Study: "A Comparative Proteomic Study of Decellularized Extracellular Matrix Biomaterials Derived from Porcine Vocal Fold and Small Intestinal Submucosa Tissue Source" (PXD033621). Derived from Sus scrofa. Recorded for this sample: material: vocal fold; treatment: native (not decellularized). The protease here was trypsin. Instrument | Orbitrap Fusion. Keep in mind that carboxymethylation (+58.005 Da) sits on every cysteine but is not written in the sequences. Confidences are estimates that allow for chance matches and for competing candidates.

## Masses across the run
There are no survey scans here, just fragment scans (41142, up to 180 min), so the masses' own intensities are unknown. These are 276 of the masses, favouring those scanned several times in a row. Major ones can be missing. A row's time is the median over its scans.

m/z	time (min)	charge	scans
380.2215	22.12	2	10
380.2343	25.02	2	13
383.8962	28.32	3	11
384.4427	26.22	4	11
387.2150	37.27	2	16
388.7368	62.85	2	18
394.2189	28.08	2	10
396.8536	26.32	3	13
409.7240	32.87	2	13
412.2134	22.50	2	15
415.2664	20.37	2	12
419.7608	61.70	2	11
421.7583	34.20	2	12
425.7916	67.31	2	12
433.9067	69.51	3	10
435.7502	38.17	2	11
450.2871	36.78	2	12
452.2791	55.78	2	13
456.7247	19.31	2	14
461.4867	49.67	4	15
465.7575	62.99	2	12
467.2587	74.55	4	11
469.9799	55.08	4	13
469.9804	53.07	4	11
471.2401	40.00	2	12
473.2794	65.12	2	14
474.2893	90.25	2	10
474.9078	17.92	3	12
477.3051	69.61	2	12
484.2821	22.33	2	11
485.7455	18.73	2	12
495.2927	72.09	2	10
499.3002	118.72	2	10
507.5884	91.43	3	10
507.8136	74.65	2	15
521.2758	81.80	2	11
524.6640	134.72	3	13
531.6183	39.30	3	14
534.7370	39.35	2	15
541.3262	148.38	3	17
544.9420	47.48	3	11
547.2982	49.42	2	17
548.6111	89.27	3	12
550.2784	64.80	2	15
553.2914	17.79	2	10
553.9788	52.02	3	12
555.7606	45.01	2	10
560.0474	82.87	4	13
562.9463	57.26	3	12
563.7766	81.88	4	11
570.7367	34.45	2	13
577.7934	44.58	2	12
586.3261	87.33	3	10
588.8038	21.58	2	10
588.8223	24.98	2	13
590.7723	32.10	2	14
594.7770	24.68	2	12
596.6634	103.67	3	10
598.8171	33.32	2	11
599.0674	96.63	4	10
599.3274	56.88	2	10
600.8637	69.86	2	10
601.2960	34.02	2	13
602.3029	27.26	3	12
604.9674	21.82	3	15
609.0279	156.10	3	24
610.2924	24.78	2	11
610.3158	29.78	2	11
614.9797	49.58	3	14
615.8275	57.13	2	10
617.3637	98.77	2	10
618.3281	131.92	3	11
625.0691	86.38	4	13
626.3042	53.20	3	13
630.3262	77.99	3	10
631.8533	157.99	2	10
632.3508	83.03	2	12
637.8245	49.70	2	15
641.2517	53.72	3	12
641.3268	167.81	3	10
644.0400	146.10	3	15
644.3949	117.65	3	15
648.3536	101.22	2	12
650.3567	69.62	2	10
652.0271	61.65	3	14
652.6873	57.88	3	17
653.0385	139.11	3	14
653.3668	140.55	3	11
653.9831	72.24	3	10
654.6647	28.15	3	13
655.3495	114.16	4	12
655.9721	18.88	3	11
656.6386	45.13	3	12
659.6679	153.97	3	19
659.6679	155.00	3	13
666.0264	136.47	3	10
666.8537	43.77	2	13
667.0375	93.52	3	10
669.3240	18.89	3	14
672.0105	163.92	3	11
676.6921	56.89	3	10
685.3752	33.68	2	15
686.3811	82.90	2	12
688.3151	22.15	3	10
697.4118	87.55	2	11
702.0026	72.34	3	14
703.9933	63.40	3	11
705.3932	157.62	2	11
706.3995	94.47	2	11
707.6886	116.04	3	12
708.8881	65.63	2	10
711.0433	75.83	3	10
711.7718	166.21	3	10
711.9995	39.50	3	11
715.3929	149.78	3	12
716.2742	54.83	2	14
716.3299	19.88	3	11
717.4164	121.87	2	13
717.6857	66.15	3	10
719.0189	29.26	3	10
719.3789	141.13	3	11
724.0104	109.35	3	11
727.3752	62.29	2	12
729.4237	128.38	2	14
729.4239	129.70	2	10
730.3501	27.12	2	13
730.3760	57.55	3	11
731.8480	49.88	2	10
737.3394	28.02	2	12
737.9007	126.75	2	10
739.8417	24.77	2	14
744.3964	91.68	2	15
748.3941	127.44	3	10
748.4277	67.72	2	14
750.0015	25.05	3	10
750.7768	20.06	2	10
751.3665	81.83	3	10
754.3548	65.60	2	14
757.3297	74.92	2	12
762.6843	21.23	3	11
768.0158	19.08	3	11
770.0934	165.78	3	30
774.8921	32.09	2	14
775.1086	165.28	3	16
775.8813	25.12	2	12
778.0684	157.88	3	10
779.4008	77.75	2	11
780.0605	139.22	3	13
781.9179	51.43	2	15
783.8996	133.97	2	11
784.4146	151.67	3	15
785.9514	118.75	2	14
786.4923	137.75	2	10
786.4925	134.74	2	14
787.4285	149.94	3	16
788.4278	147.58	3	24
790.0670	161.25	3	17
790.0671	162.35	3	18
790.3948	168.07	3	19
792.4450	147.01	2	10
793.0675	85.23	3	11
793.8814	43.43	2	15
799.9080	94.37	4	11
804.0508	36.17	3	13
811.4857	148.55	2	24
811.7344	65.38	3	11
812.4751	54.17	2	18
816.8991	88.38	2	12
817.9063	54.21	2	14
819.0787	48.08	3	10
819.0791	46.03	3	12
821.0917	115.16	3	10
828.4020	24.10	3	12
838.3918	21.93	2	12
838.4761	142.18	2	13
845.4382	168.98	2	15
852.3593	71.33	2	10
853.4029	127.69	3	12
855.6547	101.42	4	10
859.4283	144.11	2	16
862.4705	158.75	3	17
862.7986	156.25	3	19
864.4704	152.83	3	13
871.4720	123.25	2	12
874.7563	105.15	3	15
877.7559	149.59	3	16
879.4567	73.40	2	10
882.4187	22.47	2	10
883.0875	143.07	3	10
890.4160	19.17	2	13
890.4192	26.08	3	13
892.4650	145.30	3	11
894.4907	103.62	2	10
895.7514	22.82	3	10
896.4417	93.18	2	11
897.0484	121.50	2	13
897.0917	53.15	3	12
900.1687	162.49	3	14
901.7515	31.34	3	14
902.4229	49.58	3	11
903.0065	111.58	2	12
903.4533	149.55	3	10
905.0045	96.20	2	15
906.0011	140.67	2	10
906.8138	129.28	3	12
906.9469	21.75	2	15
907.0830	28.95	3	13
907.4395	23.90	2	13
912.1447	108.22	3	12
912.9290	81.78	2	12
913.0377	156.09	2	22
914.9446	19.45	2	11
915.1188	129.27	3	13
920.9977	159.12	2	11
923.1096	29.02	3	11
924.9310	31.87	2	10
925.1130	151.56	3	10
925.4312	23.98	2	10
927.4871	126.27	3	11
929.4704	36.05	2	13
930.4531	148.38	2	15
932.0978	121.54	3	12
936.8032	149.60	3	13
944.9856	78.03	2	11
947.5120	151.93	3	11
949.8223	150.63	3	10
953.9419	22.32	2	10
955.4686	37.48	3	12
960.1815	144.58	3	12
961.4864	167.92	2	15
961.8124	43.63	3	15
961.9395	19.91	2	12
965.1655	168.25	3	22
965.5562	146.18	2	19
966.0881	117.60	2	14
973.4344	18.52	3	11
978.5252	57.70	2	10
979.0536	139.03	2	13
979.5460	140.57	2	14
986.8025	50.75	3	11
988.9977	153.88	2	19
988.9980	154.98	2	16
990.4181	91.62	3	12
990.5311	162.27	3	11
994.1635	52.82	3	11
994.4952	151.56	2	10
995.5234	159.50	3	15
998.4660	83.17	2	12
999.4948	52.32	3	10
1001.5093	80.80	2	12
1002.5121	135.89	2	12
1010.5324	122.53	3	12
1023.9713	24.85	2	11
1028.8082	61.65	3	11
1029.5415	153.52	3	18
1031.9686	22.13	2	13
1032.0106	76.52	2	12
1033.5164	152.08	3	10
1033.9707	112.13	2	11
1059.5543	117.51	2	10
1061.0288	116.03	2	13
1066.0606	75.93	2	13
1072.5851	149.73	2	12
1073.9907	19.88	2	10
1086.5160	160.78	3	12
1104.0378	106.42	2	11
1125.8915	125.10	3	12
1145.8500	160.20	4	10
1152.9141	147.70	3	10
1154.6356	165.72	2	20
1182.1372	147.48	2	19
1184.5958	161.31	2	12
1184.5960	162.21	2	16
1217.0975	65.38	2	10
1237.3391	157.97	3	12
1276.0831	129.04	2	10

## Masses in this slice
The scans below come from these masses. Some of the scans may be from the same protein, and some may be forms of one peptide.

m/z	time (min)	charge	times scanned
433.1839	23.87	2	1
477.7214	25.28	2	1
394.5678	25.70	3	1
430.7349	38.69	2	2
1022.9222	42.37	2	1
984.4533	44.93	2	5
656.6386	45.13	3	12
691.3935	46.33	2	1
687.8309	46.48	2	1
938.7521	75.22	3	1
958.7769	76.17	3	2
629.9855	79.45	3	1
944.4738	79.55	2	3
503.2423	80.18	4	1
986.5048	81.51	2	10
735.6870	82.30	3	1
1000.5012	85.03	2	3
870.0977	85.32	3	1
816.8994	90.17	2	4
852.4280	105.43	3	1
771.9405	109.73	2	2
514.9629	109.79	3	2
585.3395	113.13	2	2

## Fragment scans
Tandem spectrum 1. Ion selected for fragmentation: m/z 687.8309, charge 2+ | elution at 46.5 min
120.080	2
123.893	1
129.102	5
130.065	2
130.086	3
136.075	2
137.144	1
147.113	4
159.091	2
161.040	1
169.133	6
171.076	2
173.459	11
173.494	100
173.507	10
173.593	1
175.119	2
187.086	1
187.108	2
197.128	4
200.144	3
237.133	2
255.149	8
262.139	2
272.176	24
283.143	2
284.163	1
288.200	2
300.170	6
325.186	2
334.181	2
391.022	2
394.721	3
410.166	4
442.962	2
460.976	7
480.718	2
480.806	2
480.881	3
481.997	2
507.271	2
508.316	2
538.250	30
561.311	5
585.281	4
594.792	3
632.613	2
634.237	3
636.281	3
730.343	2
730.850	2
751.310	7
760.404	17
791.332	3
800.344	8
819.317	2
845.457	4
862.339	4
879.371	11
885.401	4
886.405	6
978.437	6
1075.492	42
Labelled peaks: {"147.11": "y1", "262.14": "y2", "636.28": "y6", "751.31": "y7", "879.37": "y8", "978.44": "y9", "1075.49": "y10", "538.25": "y10++", "594.79": "y11++", "300.17": "b2", "129.10": "y1-H2O", "130.09": "y1-NH3", "862.34": "y8-NH3", "480.72": "y9-H2O++", "272.18": "a2", "325.19": "PVQ internal", "159.09": "immonium W"}
Shortlist:
* WLPVQDSGTEDK, probability 99%

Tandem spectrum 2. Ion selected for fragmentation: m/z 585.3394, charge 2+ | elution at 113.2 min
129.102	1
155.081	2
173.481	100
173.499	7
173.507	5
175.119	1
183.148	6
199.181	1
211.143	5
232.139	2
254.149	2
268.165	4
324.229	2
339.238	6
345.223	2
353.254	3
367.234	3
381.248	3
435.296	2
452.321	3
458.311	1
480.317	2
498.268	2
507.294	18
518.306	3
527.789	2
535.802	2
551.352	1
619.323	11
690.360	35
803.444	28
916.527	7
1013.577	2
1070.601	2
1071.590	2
Labelled peaks: {"175.12": "y1", "232.14": "y2", "345.22": "y3", "458.31": "y4", "619.32": "y5", "690.36": "y6", "803.44": "y7", "916.53": "y8", "1013.58": "y9", "507.29": "y9++", "1070.60": "y10", "535.80": "y10++", "254.15": "b3", "367.23": "b4", "480.32": "b5", "551.35": "b6", "129.10": "a2", "339.24": "a4", "452.32": "a5", "155.08": "GP internal", "183.15": "PL-CO internal", "211.14": "PL internal", "268.17": "GPL internal", "324.23": "PLL internal", "381.25": "GPLL internal"}
Shortlist:
* VGPLLACLLGR, probability 99%

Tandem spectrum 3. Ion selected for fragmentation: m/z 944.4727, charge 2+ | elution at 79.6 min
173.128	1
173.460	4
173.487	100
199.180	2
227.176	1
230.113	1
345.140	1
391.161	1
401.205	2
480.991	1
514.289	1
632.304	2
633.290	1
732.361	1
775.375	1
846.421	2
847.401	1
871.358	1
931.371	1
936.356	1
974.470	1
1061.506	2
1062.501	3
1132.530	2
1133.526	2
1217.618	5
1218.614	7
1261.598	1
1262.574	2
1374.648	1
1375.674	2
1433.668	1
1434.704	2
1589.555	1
Labelled peaks: {"775.38": "y7", "846.42": "y8", "974.47": "y9", "1061.51": "y10", "1132.53": "y11", "1261.60": "y12", "1374.65": "y13", "401.21": "b4", "514.29": "b5", "173.13": "a2", "1062.50": "y10 isotope", "1133.53": "y11 isotope"}
Shortlist:
* SIEALLEASQAQDAQASR, probability 90%

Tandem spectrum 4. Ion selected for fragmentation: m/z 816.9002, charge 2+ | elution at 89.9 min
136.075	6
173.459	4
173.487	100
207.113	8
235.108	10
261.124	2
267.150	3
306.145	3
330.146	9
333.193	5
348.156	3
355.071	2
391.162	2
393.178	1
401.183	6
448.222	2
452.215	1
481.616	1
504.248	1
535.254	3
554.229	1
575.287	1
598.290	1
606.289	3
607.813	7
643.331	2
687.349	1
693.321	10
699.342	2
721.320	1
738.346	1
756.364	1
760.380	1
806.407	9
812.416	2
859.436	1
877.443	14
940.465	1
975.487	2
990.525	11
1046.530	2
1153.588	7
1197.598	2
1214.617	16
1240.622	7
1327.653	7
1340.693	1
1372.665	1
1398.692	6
Labelled peaks: {"333.19": "y2", "448.22": "y3", "535.25": "y4", "606.29": "y5", "693.32": "y6", "806.41": "y7", "877.44": "y8", "990.53": "y9", "1153.59": "y10", "1240.62": "y11", "1327.65": "y12", "1398.69": "y13", "235.11": "b2", "306.15": "b3", "393.18": "b4", "756.36": "b7", "859.44": "y8-H2O", "738.35": "b7-H2O", "207.11": "a2", "136.08": "immonium Y"}
Shortlist:
* YAASSYLALSASDWK, probability 99%

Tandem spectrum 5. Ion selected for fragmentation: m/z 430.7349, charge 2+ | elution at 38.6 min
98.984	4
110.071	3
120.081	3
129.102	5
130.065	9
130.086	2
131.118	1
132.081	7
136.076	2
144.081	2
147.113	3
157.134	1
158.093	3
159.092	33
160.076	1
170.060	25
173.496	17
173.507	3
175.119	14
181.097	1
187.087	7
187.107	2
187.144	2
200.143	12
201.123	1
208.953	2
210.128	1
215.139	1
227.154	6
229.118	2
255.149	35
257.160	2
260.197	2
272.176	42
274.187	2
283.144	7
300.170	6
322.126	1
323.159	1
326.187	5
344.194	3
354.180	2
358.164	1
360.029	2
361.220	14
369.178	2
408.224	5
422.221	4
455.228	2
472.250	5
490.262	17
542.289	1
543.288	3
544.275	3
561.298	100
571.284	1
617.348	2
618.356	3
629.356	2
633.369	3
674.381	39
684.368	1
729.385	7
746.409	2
Labelled peaks: {"175.12": "y1", "274.19": "y2", "361.22": "y3", "490.26": "y4", "561.30": "y5", "674.38": "y6", "300.17": "b2", "158.09": "y1-NH3", "257.16": "y2-NH3", "344.19": "y3-NH3", "472.25": "y4-H2O", "543.29": "y5-H2O", "544.28": "y5-NH3", "272.18": "a2", "422.22": "parent-NH3++", "187.11": "SV internal", "159.09": "immonium W"}
Shortlist:
* WLAESVR, probability 99%

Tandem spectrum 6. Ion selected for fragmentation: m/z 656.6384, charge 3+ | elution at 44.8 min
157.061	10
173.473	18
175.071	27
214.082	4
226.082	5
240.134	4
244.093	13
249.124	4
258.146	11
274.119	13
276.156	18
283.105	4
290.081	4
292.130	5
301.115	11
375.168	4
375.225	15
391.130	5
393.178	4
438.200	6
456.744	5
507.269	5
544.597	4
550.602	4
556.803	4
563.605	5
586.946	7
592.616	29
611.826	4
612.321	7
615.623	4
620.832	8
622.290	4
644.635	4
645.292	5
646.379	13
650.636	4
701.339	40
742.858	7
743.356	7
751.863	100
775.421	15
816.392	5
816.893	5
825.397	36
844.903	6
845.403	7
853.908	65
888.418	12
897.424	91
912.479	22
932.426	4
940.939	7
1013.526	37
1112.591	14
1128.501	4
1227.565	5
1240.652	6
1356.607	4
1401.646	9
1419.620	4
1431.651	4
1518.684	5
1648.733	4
Labelled peaks: {"276.16": "y2", "375.23": "y3", "646.38": "y6", "775.42": "y7", "912.48": "y8", "456.74": "y8++", "1013.53": "y9", "507.27": "y9++", "1112.59": "y10", "556.80": "y10++", "1240.65": "y11", "620.83": "y11++", "701.34": "y12++", "751.86": "y13++", "825.40": "y14++", "853.91": "y15++", "897.42": "y16++", "940.94": "y17++", "175.07": "b2", "258.15": "y2-H2O", "611.83": "y11-H2O++", "612.32": "y11-NH3++", "742.86": "y13-H2O++", "743.36": "y13-NH3++", "816.39": "y14-H2O++", "844.90": "y15-H2O++", "888.42": "y16-H2O++", "932.43": "y17-NH3++", "157.06": "b2-H2O", "244.09": "b3-H2O", "301.12": "b4-H2O", "650.64": "parent-H2O+++", "249.12": "FT internal", "274.12": "SGF-H2O internal", "290.08": "CQ internal", "292.13": "SGF internal", "391.13": "TCQ internal", "393.18": "SGFT internal", "816.89": "y14-H2O++ isotope", "845.40": "y15-H2O++ isotope"}
Shortlist:
* SSSGFTCQVTHEGTIVEK, probability 99%

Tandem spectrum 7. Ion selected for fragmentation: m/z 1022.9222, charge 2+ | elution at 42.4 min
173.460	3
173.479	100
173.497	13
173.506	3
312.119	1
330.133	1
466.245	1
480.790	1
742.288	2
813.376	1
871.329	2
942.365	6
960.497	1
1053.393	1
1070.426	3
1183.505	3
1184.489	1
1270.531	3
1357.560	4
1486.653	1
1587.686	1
Labelled peaks: {"466.25": "y3", "742.29": "y5", "871.33": "y6", "942.37": "y7", "1070.43": "y8", "1183.51": "y9", "1270.53": "y10", "1357.56": "y11", "330.13": "b3", "1053.39": "y8-NH3", "312.12": "b3-H2O"}
Shortlist:
* EAEETQSSLQAECDQYR, probability 99%

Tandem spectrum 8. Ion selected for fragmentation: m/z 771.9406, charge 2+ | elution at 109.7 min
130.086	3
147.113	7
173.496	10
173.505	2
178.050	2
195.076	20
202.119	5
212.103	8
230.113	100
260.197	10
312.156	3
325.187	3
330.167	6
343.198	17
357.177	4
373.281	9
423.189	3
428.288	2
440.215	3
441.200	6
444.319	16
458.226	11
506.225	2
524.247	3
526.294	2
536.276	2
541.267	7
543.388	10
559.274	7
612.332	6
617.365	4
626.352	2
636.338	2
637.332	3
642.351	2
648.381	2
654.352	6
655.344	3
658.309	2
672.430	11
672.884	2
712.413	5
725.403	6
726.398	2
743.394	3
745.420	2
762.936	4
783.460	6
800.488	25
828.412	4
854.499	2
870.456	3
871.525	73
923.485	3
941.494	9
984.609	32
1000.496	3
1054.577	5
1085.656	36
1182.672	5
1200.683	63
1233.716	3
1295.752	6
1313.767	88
Labelled peaks: {"147.11": "y1", "260.20": "y2", "373.28": "y3", "444.32": "y4", "543.39": "y5", "672.43": "y6", "800.49": "y7", "871.53": "y8", "984.61": "y9", "1085.66": "y10", "1200.68": "y11", "1313.77": "y12", "230.11": "b2", "343.20": "b3", "458.23": "b4", "559.27": "b5", "743.39": "b7", "1000.50": "b9", "130.09": "y1-NH3", "783.46": "y7-NH3", "854.50": "y8-NH3", "1182.67": "y11-H2O", "1295.75": "y12-H2O", "648.38": "y12-H2O++", "712.41": "y13-H2O++", "212.10": "b2-H2O", "325.19": "b3-H2O", "440.22": "b4-H2O", "441.20": "b4-NH3", "541.27": "b5-H2O", "654.35": "b6-H2O", "202.12": "a2", "762.94": "parent-H2O++", "312.16": "LDT-H2O internal", "330.17": "LDT internal", "357.18": "QLD internal"}
Shortlist:
* TQLDTLAQEVALLK, probability 99%

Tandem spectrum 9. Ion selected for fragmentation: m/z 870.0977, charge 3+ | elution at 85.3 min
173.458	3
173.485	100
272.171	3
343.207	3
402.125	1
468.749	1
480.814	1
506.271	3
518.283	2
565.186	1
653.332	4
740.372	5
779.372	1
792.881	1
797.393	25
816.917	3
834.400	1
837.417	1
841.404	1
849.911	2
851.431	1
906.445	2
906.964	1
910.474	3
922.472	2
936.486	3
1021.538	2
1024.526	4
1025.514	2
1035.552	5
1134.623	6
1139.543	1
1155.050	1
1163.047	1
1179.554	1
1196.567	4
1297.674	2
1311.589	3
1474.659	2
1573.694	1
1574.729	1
Labelled peaks: {"272.17": "y2", "343.21": "y3", "506.27": "y4", "653.33": "y5", "740.37": "y6", "797.39": "y7", "910.47": "y8", "1024.53": "y9", "1139.54": "y10", "1196.57": "y11", "1311.59": "y12", "1474.66": "y13", "1163.05": "y21++", "837.42": "b8", "936.49": "b9", "468.75": "b9++", "1035.55": "b10", "518.28": "b10++", "1134.62": "b11", "1297.67": "b12", "792.88": "b15++", "849.91": "b16++", "906.45": "b17++", "779.37": "y7-H2O", "402.13": "DGDN internal"}
Shortlist:
* LGISNNTHVVVYDGDNLGSFYAPR, probability 99%

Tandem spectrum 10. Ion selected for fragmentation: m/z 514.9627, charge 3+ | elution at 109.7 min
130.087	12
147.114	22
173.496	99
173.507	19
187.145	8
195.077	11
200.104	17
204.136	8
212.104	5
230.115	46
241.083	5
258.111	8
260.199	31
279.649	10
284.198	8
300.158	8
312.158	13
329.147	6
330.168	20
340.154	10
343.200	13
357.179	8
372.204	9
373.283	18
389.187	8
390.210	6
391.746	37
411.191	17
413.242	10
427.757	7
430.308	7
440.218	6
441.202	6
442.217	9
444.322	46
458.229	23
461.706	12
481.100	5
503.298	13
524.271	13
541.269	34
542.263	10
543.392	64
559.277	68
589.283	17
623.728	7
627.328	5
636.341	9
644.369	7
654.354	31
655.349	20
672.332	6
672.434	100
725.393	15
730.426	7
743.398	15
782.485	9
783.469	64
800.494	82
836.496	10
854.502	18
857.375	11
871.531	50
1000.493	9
Same neutral mass as scan 8, in a different charge state and at about the same time. Recurring here: scan 8's y1, y2, y3, y4, y5, y6, y7 and y8.
Labelled peaks: {"147.11": "y1", "260.20": "y2", "373.28": "y3", "187.15": "y3++", "444.32": "y4", "543.39": "y5", "672.43": "y6", "800.49": "y7", "871.53": "y8", "230.12": "b2", "343.20": "b3", "458.23": "b4", "559.28": "b5", "743.40": "b7", "1000.49": "b9", "130.09": "y1-NH3", "782.49": "y7-H2O", "783.47": "y7-NH3", "391.75": "y7-H2O++", "854.50": "y8-NH3", "427.76": "y8-NH3++", "212.10": "b2-H2O", "440.22": "b4-H2O", "441.20": "b4-NH3", "541.27": "b5-H2O", "654.35": "b6-H2O", "725.39": "b7-H2O", "200.10": "AQ internal", "258.11": "QE internal", "284.20": "VAL internal", "300.16": "EVA internal", "312.16": "LDT-H2O internal", "329.15": "AQE internal", "330.17": "LDT internal", "357.18": "QLD internal", "413.24": "EVAL internal"}
Shortlist:
* TQLDTLAQEVALLK, probability 99%

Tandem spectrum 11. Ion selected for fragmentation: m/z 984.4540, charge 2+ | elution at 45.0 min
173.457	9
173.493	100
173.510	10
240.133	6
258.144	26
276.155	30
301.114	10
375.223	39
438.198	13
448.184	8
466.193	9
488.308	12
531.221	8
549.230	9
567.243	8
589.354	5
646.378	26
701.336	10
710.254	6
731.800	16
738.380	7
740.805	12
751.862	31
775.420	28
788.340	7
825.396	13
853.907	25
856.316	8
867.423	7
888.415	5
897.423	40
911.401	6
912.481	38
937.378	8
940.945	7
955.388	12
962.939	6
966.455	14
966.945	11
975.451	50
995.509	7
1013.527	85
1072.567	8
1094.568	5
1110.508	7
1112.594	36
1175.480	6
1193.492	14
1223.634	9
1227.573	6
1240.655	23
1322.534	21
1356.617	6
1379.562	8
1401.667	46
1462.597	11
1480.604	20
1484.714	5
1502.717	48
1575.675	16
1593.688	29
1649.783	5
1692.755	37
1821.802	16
The same neutral mass as scan 6, at another charge and at about the same time. The peaks in common include scan 6's y10, y11, y12++, y13++, y14++, y15++, y16++ and y17++.
Labelled peaks: {"276.16": "y2", "375.22": "y3", "488.31": "y4", "589.35": "y5", "646.38": "y6", "775.42": "y7", "912.48": "y8", "1013.53": "y9", "1112.59": "y10", "1240.66": "y11", "1401.67": "y12", "701.34": "y12++", "1502.72": "y13", "751.86": "y13++", "1649.78": "y14", "825.40": "y14++", "853.91": "y15++", "897.42": "y16++", "940.95": "y17++", "466.19": "b5", "567.24": "b6", "856.32": "b8", "955.39": "b9", "1193.49": "b11", "1322.53": "b12", "1379.56": "b13", "1480.60": "b14", "740.81": "b14++", "1593.69": "b15", "1692.76": "b16", "1821.80": "b17", "911.40": "b17++", "258.14": "y2-H2O", "995.51": "y9-H2O", "1223.63": "y11-NH3", "1484.71": "y13-H2O", "888.42": "y16-H2O++", "301.11": "b4-H2O", "448.18": "b5-H2O", "549.23": "b6-H2O", "937.38": "b9-H2O", "1175.48": "b11-H2O", "1462.60": "b14-H2O", "731.80": "b14-H2O++", "1575.68": "b15-H2O", "788.34": "b15-H2O++", "438.20": "a5", "975.45": "parent-H2O++"}
Shortlist:
* SSSGFTCQVTHEGTIVEK, probability 99%

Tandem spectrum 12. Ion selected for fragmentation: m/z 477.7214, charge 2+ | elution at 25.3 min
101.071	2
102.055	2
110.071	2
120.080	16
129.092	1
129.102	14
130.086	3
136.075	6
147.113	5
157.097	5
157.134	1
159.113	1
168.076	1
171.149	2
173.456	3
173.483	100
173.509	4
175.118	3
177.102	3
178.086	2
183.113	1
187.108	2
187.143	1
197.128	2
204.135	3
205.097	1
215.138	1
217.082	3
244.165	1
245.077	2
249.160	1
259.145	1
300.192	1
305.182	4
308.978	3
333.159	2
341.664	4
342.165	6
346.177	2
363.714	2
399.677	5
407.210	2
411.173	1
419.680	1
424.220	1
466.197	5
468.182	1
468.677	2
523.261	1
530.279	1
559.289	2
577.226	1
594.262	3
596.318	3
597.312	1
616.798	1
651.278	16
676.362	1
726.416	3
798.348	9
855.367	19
Labelled peaks: {"147.11": "y1", "204.14": "y2", "305.18": "y3", "466.20": "y4", "594.26": "y5", "651.28": "y6", "798.35": "y7", "399.68": "y7++", "855.37": "y8", "157.10": "b2", "130.09": "y1-NH3", "187.11": "y2-NH3", "577.23": "y5-NH3", "129.10": "a2", "333.16": "FGQ internal", "101.07": "immonium Q", "120.08": "immonium F"}
Shortlist:
* VGFGQCTGK, probability 99%

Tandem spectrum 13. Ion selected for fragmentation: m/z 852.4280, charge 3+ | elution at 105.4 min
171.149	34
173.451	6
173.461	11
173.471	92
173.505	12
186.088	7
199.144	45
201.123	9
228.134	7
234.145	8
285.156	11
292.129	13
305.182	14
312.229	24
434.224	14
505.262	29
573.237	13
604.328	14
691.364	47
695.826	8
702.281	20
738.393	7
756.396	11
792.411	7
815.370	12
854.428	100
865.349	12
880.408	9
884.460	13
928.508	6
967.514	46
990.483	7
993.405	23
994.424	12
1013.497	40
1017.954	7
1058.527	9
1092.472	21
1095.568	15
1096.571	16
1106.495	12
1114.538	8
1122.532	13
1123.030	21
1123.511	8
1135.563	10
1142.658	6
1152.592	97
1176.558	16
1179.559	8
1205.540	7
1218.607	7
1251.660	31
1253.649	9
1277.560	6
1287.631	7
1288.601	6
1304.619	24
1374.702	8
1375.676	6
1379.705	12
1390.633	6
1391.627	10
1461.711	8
Labelled peaks: {"234.15": "y2", "305.18": "y3", "434.22": "y4", "505.26": "y5", "604.33": "y6", "691.36": "y7", "854.43": "y8", "967.51": "y9", "1095.57": "y10", "1152.59": "y11", "1251.66": "y12", "1379.71": "y13", "1122.53": "y20++", "199.14": "b2", "312.23": "b3", "756.40": "b7", "884.46": "b8", "1013.50": "b9", "1176.56": "b10", "1304.62": "b11", "1135.56": "y11-NH3", "738.39": "b7-H2O", "171.15": "a2", "186.09": "GQ internal", "228.13": "VQ internal", "285.16": "QVG internal", "292.13": "YQ internal", "573.24": "PCSVQ internal", "702.28": "PCSVQE internal", "1096.57": "y10 isotope", "1123.03": "y20++ isotope"}
Shortlist:
* VVLPCSVQEYQVGQLYSVAEASK, probability 99%

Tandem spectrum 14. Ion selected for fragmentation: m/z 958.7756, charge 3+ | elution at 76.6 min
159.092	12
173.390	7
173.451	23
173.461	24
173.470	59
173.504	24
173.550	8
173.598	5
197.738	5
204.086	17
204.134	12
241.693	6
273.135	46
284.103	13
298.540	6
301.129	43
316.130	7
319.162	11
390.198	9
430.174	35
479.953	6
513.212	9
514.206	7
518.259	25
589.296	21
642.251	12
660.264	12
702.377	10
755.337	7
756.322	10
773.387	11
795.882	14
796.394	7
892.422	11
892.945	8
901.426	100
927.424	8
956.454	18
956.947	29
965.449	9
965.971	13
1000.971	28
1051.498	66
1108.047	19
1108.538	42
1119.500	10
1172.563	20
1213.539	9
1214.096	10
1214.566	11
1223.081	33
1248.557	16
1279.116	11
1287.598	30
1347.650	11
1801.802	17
Labelled peaks: {"204.13": "y2", "319.16": "y3", "390.20": "y4", "518.26": "y6", "589.30": "y7", "702.38": "y8", "1119.50": "y12", "1248.56": "y13", "901.43": "y19++", "965.45": "y20++", "1000.97": "y21++", "1051.50": "y22++", "1108.05": "y23++", "1172.56": "y24++", "1223.08": "y25++", "1287.60": "y26++", "301.13": "b2", "430.17": "b3", "660.26": "b5", "892.42": "y19-H2O++", "956.45": "y20-H2O++", "956.95": "y20-NH3++", "1214.57": "y25-NH3++", "284.10": "b2-NH3", "513.21": "b4-H2O", "642.25": "b5-H2O", "755.34": "b6-H2O", "756.32": "b6-NH3", "927.42": "b8-H2O", "273.14": "a2", "316.13": "WE internal", "159.09": "immonium W"}
Shortlist:
* NWETEITAQPDGGKVENCAALAGAAN(deam)GK, probability 99%

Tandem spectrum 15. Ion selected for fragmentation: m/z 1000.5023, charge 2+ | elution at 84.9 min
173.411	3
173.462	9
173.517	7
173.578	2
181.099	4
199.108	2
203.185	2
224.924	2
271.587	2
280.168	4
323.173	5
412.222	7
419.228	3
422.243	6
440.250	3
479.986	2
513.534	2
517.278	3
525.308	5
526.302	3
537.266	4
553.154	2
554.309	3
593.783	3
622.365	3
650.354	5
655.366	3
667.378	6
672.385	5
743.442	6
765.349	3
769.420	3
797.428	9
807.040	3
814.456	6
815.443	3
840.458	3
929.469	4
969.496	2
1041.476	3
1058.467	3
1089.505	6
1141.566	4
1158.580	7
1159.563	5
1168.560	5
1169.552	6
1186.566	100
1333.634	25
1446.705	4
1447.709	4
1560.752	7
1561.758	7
Labelled peaks: {"419.23": "y4", "1089.51": "y10", "1186.57": "y11", "593.78": "y11++", "1333.63": "y12", "1446.71": "y13", "1560.75": "y14", "929.47": "y17++", "440.25": "b5", "667.38": "b7", "814.46": "b8", "1168.56": "y11-H2O", "1169.55": "y11-NH3", "323.17": "b4-H2O", "422.24": "b5-H2O", "537.27": "b6-NH3", "650.35": "b7-NH3", "797.43": "b8-NH3", "181.10": "PT-H2O internal", "199.11": "PT internal", "412.22": "PTVN internal", "1447.71": "y13 isotope", "1561.76": "y14 isotope"}
Shortlist:
* AAPTVNLFPPS(fo)SEELGTNK, probability 20%
* AAPTVNLFPPSS(fo)EELGTNK, probability 20%
* anything else, probability 60%

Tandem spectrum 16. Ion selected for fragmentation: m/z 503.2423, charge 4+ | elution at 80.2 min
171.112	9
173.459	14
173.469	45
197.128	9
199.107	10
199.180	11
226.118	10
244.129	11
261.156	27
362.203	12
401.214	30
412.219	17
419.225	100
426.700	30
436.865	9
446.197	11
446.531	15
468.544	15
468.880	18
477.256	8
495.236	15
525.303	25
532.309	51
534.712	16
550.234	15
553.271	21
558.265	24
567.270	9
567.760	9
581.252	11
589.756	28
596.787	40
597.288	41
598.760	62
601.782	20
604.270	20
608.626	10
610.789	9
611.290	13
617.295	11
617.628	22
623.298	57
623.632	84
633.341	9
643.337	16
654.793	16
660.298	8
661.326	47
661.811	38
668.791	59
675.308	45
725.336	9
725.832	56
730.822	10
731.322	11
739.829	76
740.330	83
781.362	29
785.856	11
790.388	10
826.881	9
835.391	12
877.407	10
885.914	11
Labelled peaks: {"261.16": "y2", "362.20": "y3", "419.23": "y4", "532.31": "y5", "550.23": "y10++", "598.76": "y11++", "785.86": "y14++", "835.39": "y15++", "885.91": "y16++", "244.13": "y2-NH3", "401.21": "y4-H2O", "643.34": "y6-H2O", "589.76": "y11-H2O++", "826.88": "y15-NH3++", "877.41": "y16-NH3++", "412.22": "PTVN internal", "525.30": "PTVNL internal"}
Shortlist:
* AAPTVNLFPPSSEELGTNK plus a calcium ion in place of two protons (+37.947 Da), site not determined, probability 90%

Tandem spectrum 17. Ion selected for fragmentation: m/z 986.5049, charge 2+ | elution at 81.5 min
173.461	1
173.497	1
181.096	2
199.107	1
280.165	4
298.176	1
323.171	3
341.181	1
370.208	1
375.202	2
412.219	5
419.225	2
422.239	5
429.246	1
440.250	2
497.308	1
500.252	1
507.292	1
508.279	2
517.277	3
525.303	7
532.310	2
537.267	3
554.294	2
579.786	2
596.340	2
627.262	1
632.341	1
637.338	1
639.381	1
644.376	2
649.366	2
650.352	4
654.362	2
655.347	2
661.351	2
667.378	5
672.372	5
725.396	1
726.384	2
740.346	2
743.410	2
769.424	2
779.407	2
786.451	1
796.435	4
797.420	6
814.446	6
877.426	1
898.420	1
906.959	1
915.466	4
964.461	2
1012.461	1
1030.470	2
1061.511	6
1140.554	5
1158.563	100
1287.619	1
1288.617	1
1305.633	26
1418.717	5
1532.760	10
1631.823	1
Compared with scan 16, this peptide measures about 37.94 Da lighter. The peaks in common include that scan's y4 and y5. Moved by the same mass, divided by the ion's charge: scan 16's y11++ to 579.79.
Labelled peaks: {"419.23": "y4", "532.31": "y5", "661.35": "y6", "877.43": "y8", "964.46": "y9", "1061.51": "y10", "1158.56": "y11", "579.79": "y11++", "1305.63": "y12", "1418.72": "y13", "1532.76": "y14", "1631.82": "y15", "915.47": "y17++", "341.18": "b4", "440.25": "b5", "554.29": "b6", "667.38": "b7", "814.45": "b8", "1140.55": "y11-H2O", "1287.62": "y12-H2O", "1288.62": "y12-NH3", "906.96": "y17-NH3++", "323.17": "b4-H2O", "422.24": "b5-H2O", "537.27": "b6-NH3", "649.37": "b7-H2O", "650.35": "b7-NH3", "796.44": "b8-H2O", "797.42": "b8-NH3", "639.38": "a7", "786.45": "a8", "181.10": "PT-H2O internal", "199.11": "PT internal", "280.17": "PTV-H2O internal", "298.18": "PTV internal", "375.20": "NLF internal", "412.22": "PTVN internal", "525.30": "PTVNL internal", "627.26": "PPSSEE internal", "672.37": "PTVNLF internal"}
Shortlist:
* AAPTVNLFPPSSEELGTNK, probability 99%

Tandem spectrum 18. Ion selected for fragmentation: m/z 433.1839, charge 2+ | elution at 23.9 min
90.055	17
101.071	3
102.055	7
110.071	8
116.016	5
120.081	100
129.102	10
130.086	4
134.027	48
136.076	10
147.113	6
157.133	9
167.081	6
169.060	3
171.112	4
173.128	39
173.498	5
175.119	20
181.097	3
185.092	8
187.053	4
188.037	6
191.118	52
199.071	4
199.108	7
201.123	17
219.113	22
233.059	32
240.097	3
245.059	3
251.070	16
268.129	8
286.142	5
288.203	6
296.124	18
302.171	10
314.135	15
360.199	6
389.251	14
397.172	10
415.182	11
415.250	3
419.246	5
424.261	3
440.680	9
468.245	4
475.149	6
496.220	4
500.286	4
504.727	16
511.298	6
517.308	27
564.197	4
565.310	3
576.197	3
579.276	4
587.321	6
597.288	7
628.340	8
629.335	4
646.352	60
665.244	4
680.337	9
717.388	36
Labelled peaks: {"90.06": "y1", "251.07": "y2", "564.20": "y5", "665.24": "y6", "201.12": "b2", "302.17": "b3", "233.06": "y2-H2O", "468.25": "b5-H2O", "597.29": "b6-H2O", "173.13": "a2", "102.06": "immonium E"}
Shortlist:
* TVTPSECA, probability 90%

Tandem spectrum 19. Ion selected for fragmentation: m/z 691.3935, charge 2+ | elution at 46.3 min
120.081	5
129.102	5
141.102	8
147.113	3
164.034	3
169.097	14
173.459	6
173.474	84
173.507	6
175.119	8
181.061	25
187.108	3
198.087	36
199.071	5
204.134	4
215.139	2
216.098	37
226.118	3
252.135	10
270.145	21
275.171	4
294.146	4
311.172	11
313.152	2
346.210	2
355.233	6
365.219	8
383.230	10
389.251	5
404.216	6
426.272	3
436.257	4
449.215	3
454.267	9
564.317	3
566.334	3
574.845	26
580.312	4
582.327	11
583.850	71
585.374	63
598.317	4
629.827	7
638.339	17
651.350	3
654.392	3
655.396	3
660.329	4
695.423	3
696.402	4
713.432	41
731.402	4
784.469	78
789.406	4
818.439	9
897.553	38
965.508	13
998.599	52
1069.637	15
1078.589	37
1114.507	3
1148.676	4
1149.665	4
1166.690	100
Labelled peaks: {"175.12": "y1", "389.25": "y3", "585.37": "y5", "713.43": "y6", "784.47": "y7", "897.55": "y8", "998.60": "y9", "1069.64": "y10", "1166.69": "y11", "583.85": "y11++", "216.10": "b2", "313.15": "b3", "598.32": "b6", "695.42": "y6-H2O", "696.40": "y6-NH3", "1148.68": "y11-H2O", "1149.67": "y11-NH3", "574.85": "y11-H2O++", "198.09": "b2-H2O", "199.07": "b2-NH3", "580.31": "b6-H2O", "651.35": "b7-H2O", "141.10": "PA-CO internal", "169.10": "PA internal", "215.14": "TL internal", "226.12": "QP internal", "252.14": "PAT-H2O internal", "270.15": "PAT internal", "383.23": "PATL internal", "454.27": "PATLA internal", "582.33": "PATLAQ internal"}
Shortlist:
* SQPATLAQPVTIR, probability 99%

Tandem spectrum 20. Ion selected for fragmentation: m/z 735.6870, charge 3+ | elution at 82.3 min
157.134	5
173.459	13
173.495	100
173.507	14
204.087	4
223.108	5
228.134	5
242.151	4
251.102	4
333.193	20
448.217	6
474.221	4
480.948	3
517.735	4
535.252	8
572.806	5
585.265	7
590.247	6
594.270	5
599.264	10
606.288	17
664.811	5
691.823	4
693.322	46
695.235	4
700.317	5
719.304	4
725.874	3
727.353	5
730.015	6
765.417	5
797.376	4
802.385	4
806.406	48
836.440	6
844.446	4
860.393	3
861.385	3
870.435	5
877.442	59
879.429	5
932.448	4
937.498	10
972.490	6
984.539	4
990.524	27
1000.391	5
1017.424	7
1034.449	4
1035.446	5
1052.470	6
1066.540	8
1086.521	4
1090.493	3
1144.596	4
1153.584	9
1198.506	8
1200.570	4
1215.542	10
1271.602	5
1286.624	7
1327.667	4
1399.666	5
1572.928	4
Against scan 4, the neutral mass is about 572.25 Da heavier. Recurring here: scan 4's y4, y5, y6, y7, y8, y9, y10 and y12.
Labelled peaks: {"333.19": "y2", "448.22": "y3", "535.25": "y4", "606.29": "y5", "693.32": "y6", "806.41": "y7", "877.44": "y8", "990.52": "y9", "1153.58": "y10", "1327.67": "y12", "1052.47": "b10", "1215.54": "b11", "664.81": "b12++", "1399.67": "b13", "700.32": "b13++", "879.43": "b17++", "719.30": "b6-NH3", "860.39": "b8-H2O", "861.39": "b8-NH3", "474.22": "b9-H2O++", "1034.45": "b10-H2O", "1035.45": "b10-NH3", "517.74": "b10-H2O++", "1198.51": "b11-NH3", "599.26": "b11-H2O++", "691.82": "b13-NH3++", "730.02": "parent-NH3+++", "223.11": "SY-CO internal", "251.10": "SY internal"}
Shortlist:
* QSNN(deam)KYAASSYLALSASDWK, probability 50%
* QSN(deam)NKYAASSYLALSASDWK, probability 45%

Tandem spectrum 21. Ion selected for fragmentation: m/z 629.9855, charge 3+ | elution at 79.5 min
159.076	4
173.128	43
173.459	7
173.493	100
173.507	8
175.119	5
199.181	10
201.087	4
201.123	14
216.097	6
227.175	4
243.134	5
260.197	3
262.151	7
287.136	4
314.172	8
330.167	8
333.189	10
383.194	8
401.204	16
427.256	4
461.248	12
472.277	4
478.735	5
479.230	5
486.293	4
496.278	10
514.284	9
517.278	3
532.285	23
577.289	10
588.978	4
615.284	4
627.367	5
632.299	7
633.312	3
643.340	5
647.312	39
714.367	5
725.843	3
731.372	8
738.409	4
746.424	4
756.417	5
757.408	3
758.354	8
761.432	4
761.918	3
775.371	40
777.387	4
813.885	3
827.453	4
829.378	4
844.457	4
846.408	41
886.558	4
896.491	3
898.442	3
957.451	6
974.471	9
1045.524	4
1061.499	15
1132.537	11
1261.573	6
Same neutral mass as scan 3, at another charge and at about the same time. The peaks in common include scan 3's b4, b5, y7, y8, y9, y10, y11 and y12.
Labelled peaks: {"175.12": "y1", "262.15": "y2", "333.19": "y3", "461.25": "y4", "532.29": "y5", "647.31": "y6", "775.37": "y7", "846.41": "y8", "974.47": "y9", "1061.50": "y10", "1132.54": "y11", "1261.57": "y12", "201.12": "b2", "330.17": "b3", "401.20": "b4", "514.28": "b5", "627.37": "b6", "756.42": "b7", "827.45": "b8", "829.38": "y8-NH3", "478.74": "y9-H2O++", "383.19": "b4-H2O", "496.28": "b5-H2O", "738.41": "b7-H2O", "173.13": "a2", "486.29": "a5", "159.08": "AS internal", "199.18": "LL-CO internal", "201.09": "EA internal", "216.10": "SQ internal", "227.18": "LL internal", "243.13": "IE internal", "287.14": "ASQ internal", "314.17": "IEA internal", "427.26": "IEAL internal"}
Shortlist:
* SIEALLEASQAQDAQASR, probability 99%

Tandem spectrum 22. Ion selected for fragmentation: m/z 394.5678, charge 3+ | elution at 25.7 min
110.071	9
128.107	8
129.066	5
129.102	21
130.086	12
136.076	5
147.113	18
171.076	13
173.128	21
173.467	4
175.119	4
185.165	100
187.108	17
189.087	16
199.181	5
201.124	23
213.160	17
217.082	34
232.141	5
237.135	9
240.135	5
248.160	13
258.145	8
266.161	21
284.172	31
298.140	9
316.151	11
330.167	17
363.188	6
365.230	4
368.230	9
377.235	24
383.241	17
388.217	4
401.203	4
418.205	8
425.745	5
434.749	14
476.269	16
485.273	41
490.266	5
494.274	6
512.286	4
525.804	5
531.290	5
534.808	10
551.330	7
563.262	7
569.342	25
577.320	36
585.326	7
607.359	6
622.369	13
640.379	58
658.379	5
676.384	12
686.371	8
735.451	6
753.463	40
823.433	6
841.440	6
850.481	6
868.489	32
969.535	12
Labelled peaks: {"147.11": "y1", "868.49": "y7", "434.75": "y7++", "969.54": "y8", "485.27": "y8++", "534.81": "y9++", "213.16": "b2", "129.10": "y1-H2O", "130.09": "y1-NH3", "585.33": "y5-H2O", "850.48": "y7-H2O", "425.75": "y7-H2O++", "476.27": "y8-H2O++", "525.80": "y9-H2O++", "676.38": "b6-H2O", "185.17": "a2", "110.07": "immonium H"}
Shortlist:
* IVTHKDDLIK, probability 90%

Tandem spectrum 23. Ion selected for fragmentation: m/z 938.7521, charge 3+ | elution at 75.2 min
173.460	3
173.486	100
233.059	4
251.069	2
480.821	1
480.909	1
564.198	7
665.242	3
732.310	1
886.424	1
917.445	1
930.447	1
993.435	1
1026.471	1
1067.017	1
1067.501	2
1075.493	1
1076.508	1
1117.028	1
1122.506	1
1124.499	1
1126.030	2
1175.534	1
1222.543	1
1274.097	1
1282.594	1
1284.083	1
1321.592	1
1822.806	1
Compared with scan 6, this peptide measures about 846.34 Da heavier. Moved by the same mass, divided by the ion's charge: that scan's y2 to 1122.51 (y10 here), y9++ to 930.45 (y17++ here), y12++ to 1124.50 (y20++ here).
Labelled peaks: {"251.07": "y2", "564.20": "y5", "665.24": "y6", "1122.51": "y10", "930.45": "y17++", "1124.50": "y20++", "1075.49": "b20++", "1126.03": "b21++", "1282.59": "b24++", "233.06": "y2-H2O", "1117.03": "b21-H2O++", "1274.10": "b24-NH3++"}
Shortlist:
* SSSGFTCQVTHEGTIVEKTVTPSECA, probability 60%
* anything else, probability 40%

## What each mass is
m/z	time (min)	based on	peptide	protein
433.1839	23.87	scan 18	TVTPSECA	Ig lambda chain C region (P01846)
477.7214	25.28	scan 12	VGFGQCTGK	Fumarylacetoacetase (A0A8D0SD33)
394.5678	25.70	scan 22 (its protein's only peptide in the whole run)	IVTHKDDLIK	Vacuolar protein sorting-associated protein 37A isoform 1 (A0A480U8C9) (rests on one peptide)
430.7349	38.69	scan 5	WLAESVR	TST
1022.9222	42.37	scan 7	EAEETQSSLQAECDQYR	Ribosome-binding protein 1 (A0A8D0NW26)
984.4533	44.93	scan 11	SSSGFTCQVTHEGTIVEK	Ig lambda chain C region (P01846)
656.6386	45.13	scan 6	SSSGFTCQVTHEGTIVEK	Ig lambda chain C region (P01846)
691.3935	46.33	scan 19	SQPATLAQPVTIR	Myosin-binding protein C, fast-type (A0A8D1L1H3)
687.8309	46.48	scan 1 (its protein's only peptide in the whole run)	WLPVQDSGTEDK	SPCS1 (rests on one peptide)
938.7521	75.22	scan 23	SSSGFTCQVTHEGTIVEKTVTPSECA (uncertain)	Ig lambda chain C region (P01846), if the peptide is right
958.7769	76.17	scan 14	NWETEITAQPDGGKVENCAALAGAAN(deam)GK	CLEC3B
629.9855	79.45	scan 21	SIEALLEASQAQDAQASR	Ribosome-binding protein 1 (A0A8D0NW26)
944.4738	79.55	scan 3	SIEALLEASQAQDAQASR	Ribosome-binding protein 1 (A0A8D0NW26)
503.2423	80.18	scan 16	AAPTVNLFPPSSEELGTNK and a calcium ion in place of two protons (+37.947 Da), position not fixed by the fragments	Ig lambda chain C region (P01846)
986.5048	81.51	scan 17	AAPTVNLFPPSSEELGTNK	Ig lambda chain C region (P01846)
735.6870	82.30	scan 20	QSNN(deam)KYAASSYLALSASDWK (site uncertain)	Ig lambda chain C region (P01846)
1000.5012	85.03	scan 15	AAPTVNLFPPS(fo)SEELGTNK (only a guess)	Ig lambda chain C region (P01846), if the peptide is right
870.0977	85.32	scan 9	LGISNNTHVVVYDGDNLGSFYAPR	TST
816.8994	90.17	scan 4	YAASSYLALSASDWK	Ig lambda chain C region (P01846)
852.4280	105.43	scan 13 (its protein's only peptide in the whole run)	VVLPCSVQEYQVGQLYSVAEASK	PITPNB (rests on one peptide)
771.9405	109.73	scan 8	TQLDTLAQEVALLK	CLEC3B
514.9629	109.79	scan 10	TQLDTLAQEVALLK	CLEC3B
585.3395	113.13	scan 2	VGPLLACLLGR	LPO

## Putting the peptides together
- Scans 3, 7 and 21: 2 peptides of Ribosome-binding protein 1 (A0A8D0NW26). These scans cover residues 1091-1108 and 1244-1260 of its 1566 residues.
- Scans 4, 6, 11, 16, 17, 18 and 20: 5 peptides of Ig lambda chain C region (P01846). These scans cover residues 4-22 and 60-105 of its 105 residues. Scans 15 and 23 may belong here too.
- Scans 5 and 9: 2 peptides of Sulfurtransferase (TST, A0A8D1UET6). These scans cover residues 68-74 and 141-164 of its 350 residues.
- Scans 8, 10 and 14: 2 peptides of C-type lectin domain family 3 member B (CLEC3B, A0A4X1TEJ3). These scans cover residues 49-62 and 156-183 of its 202 residues.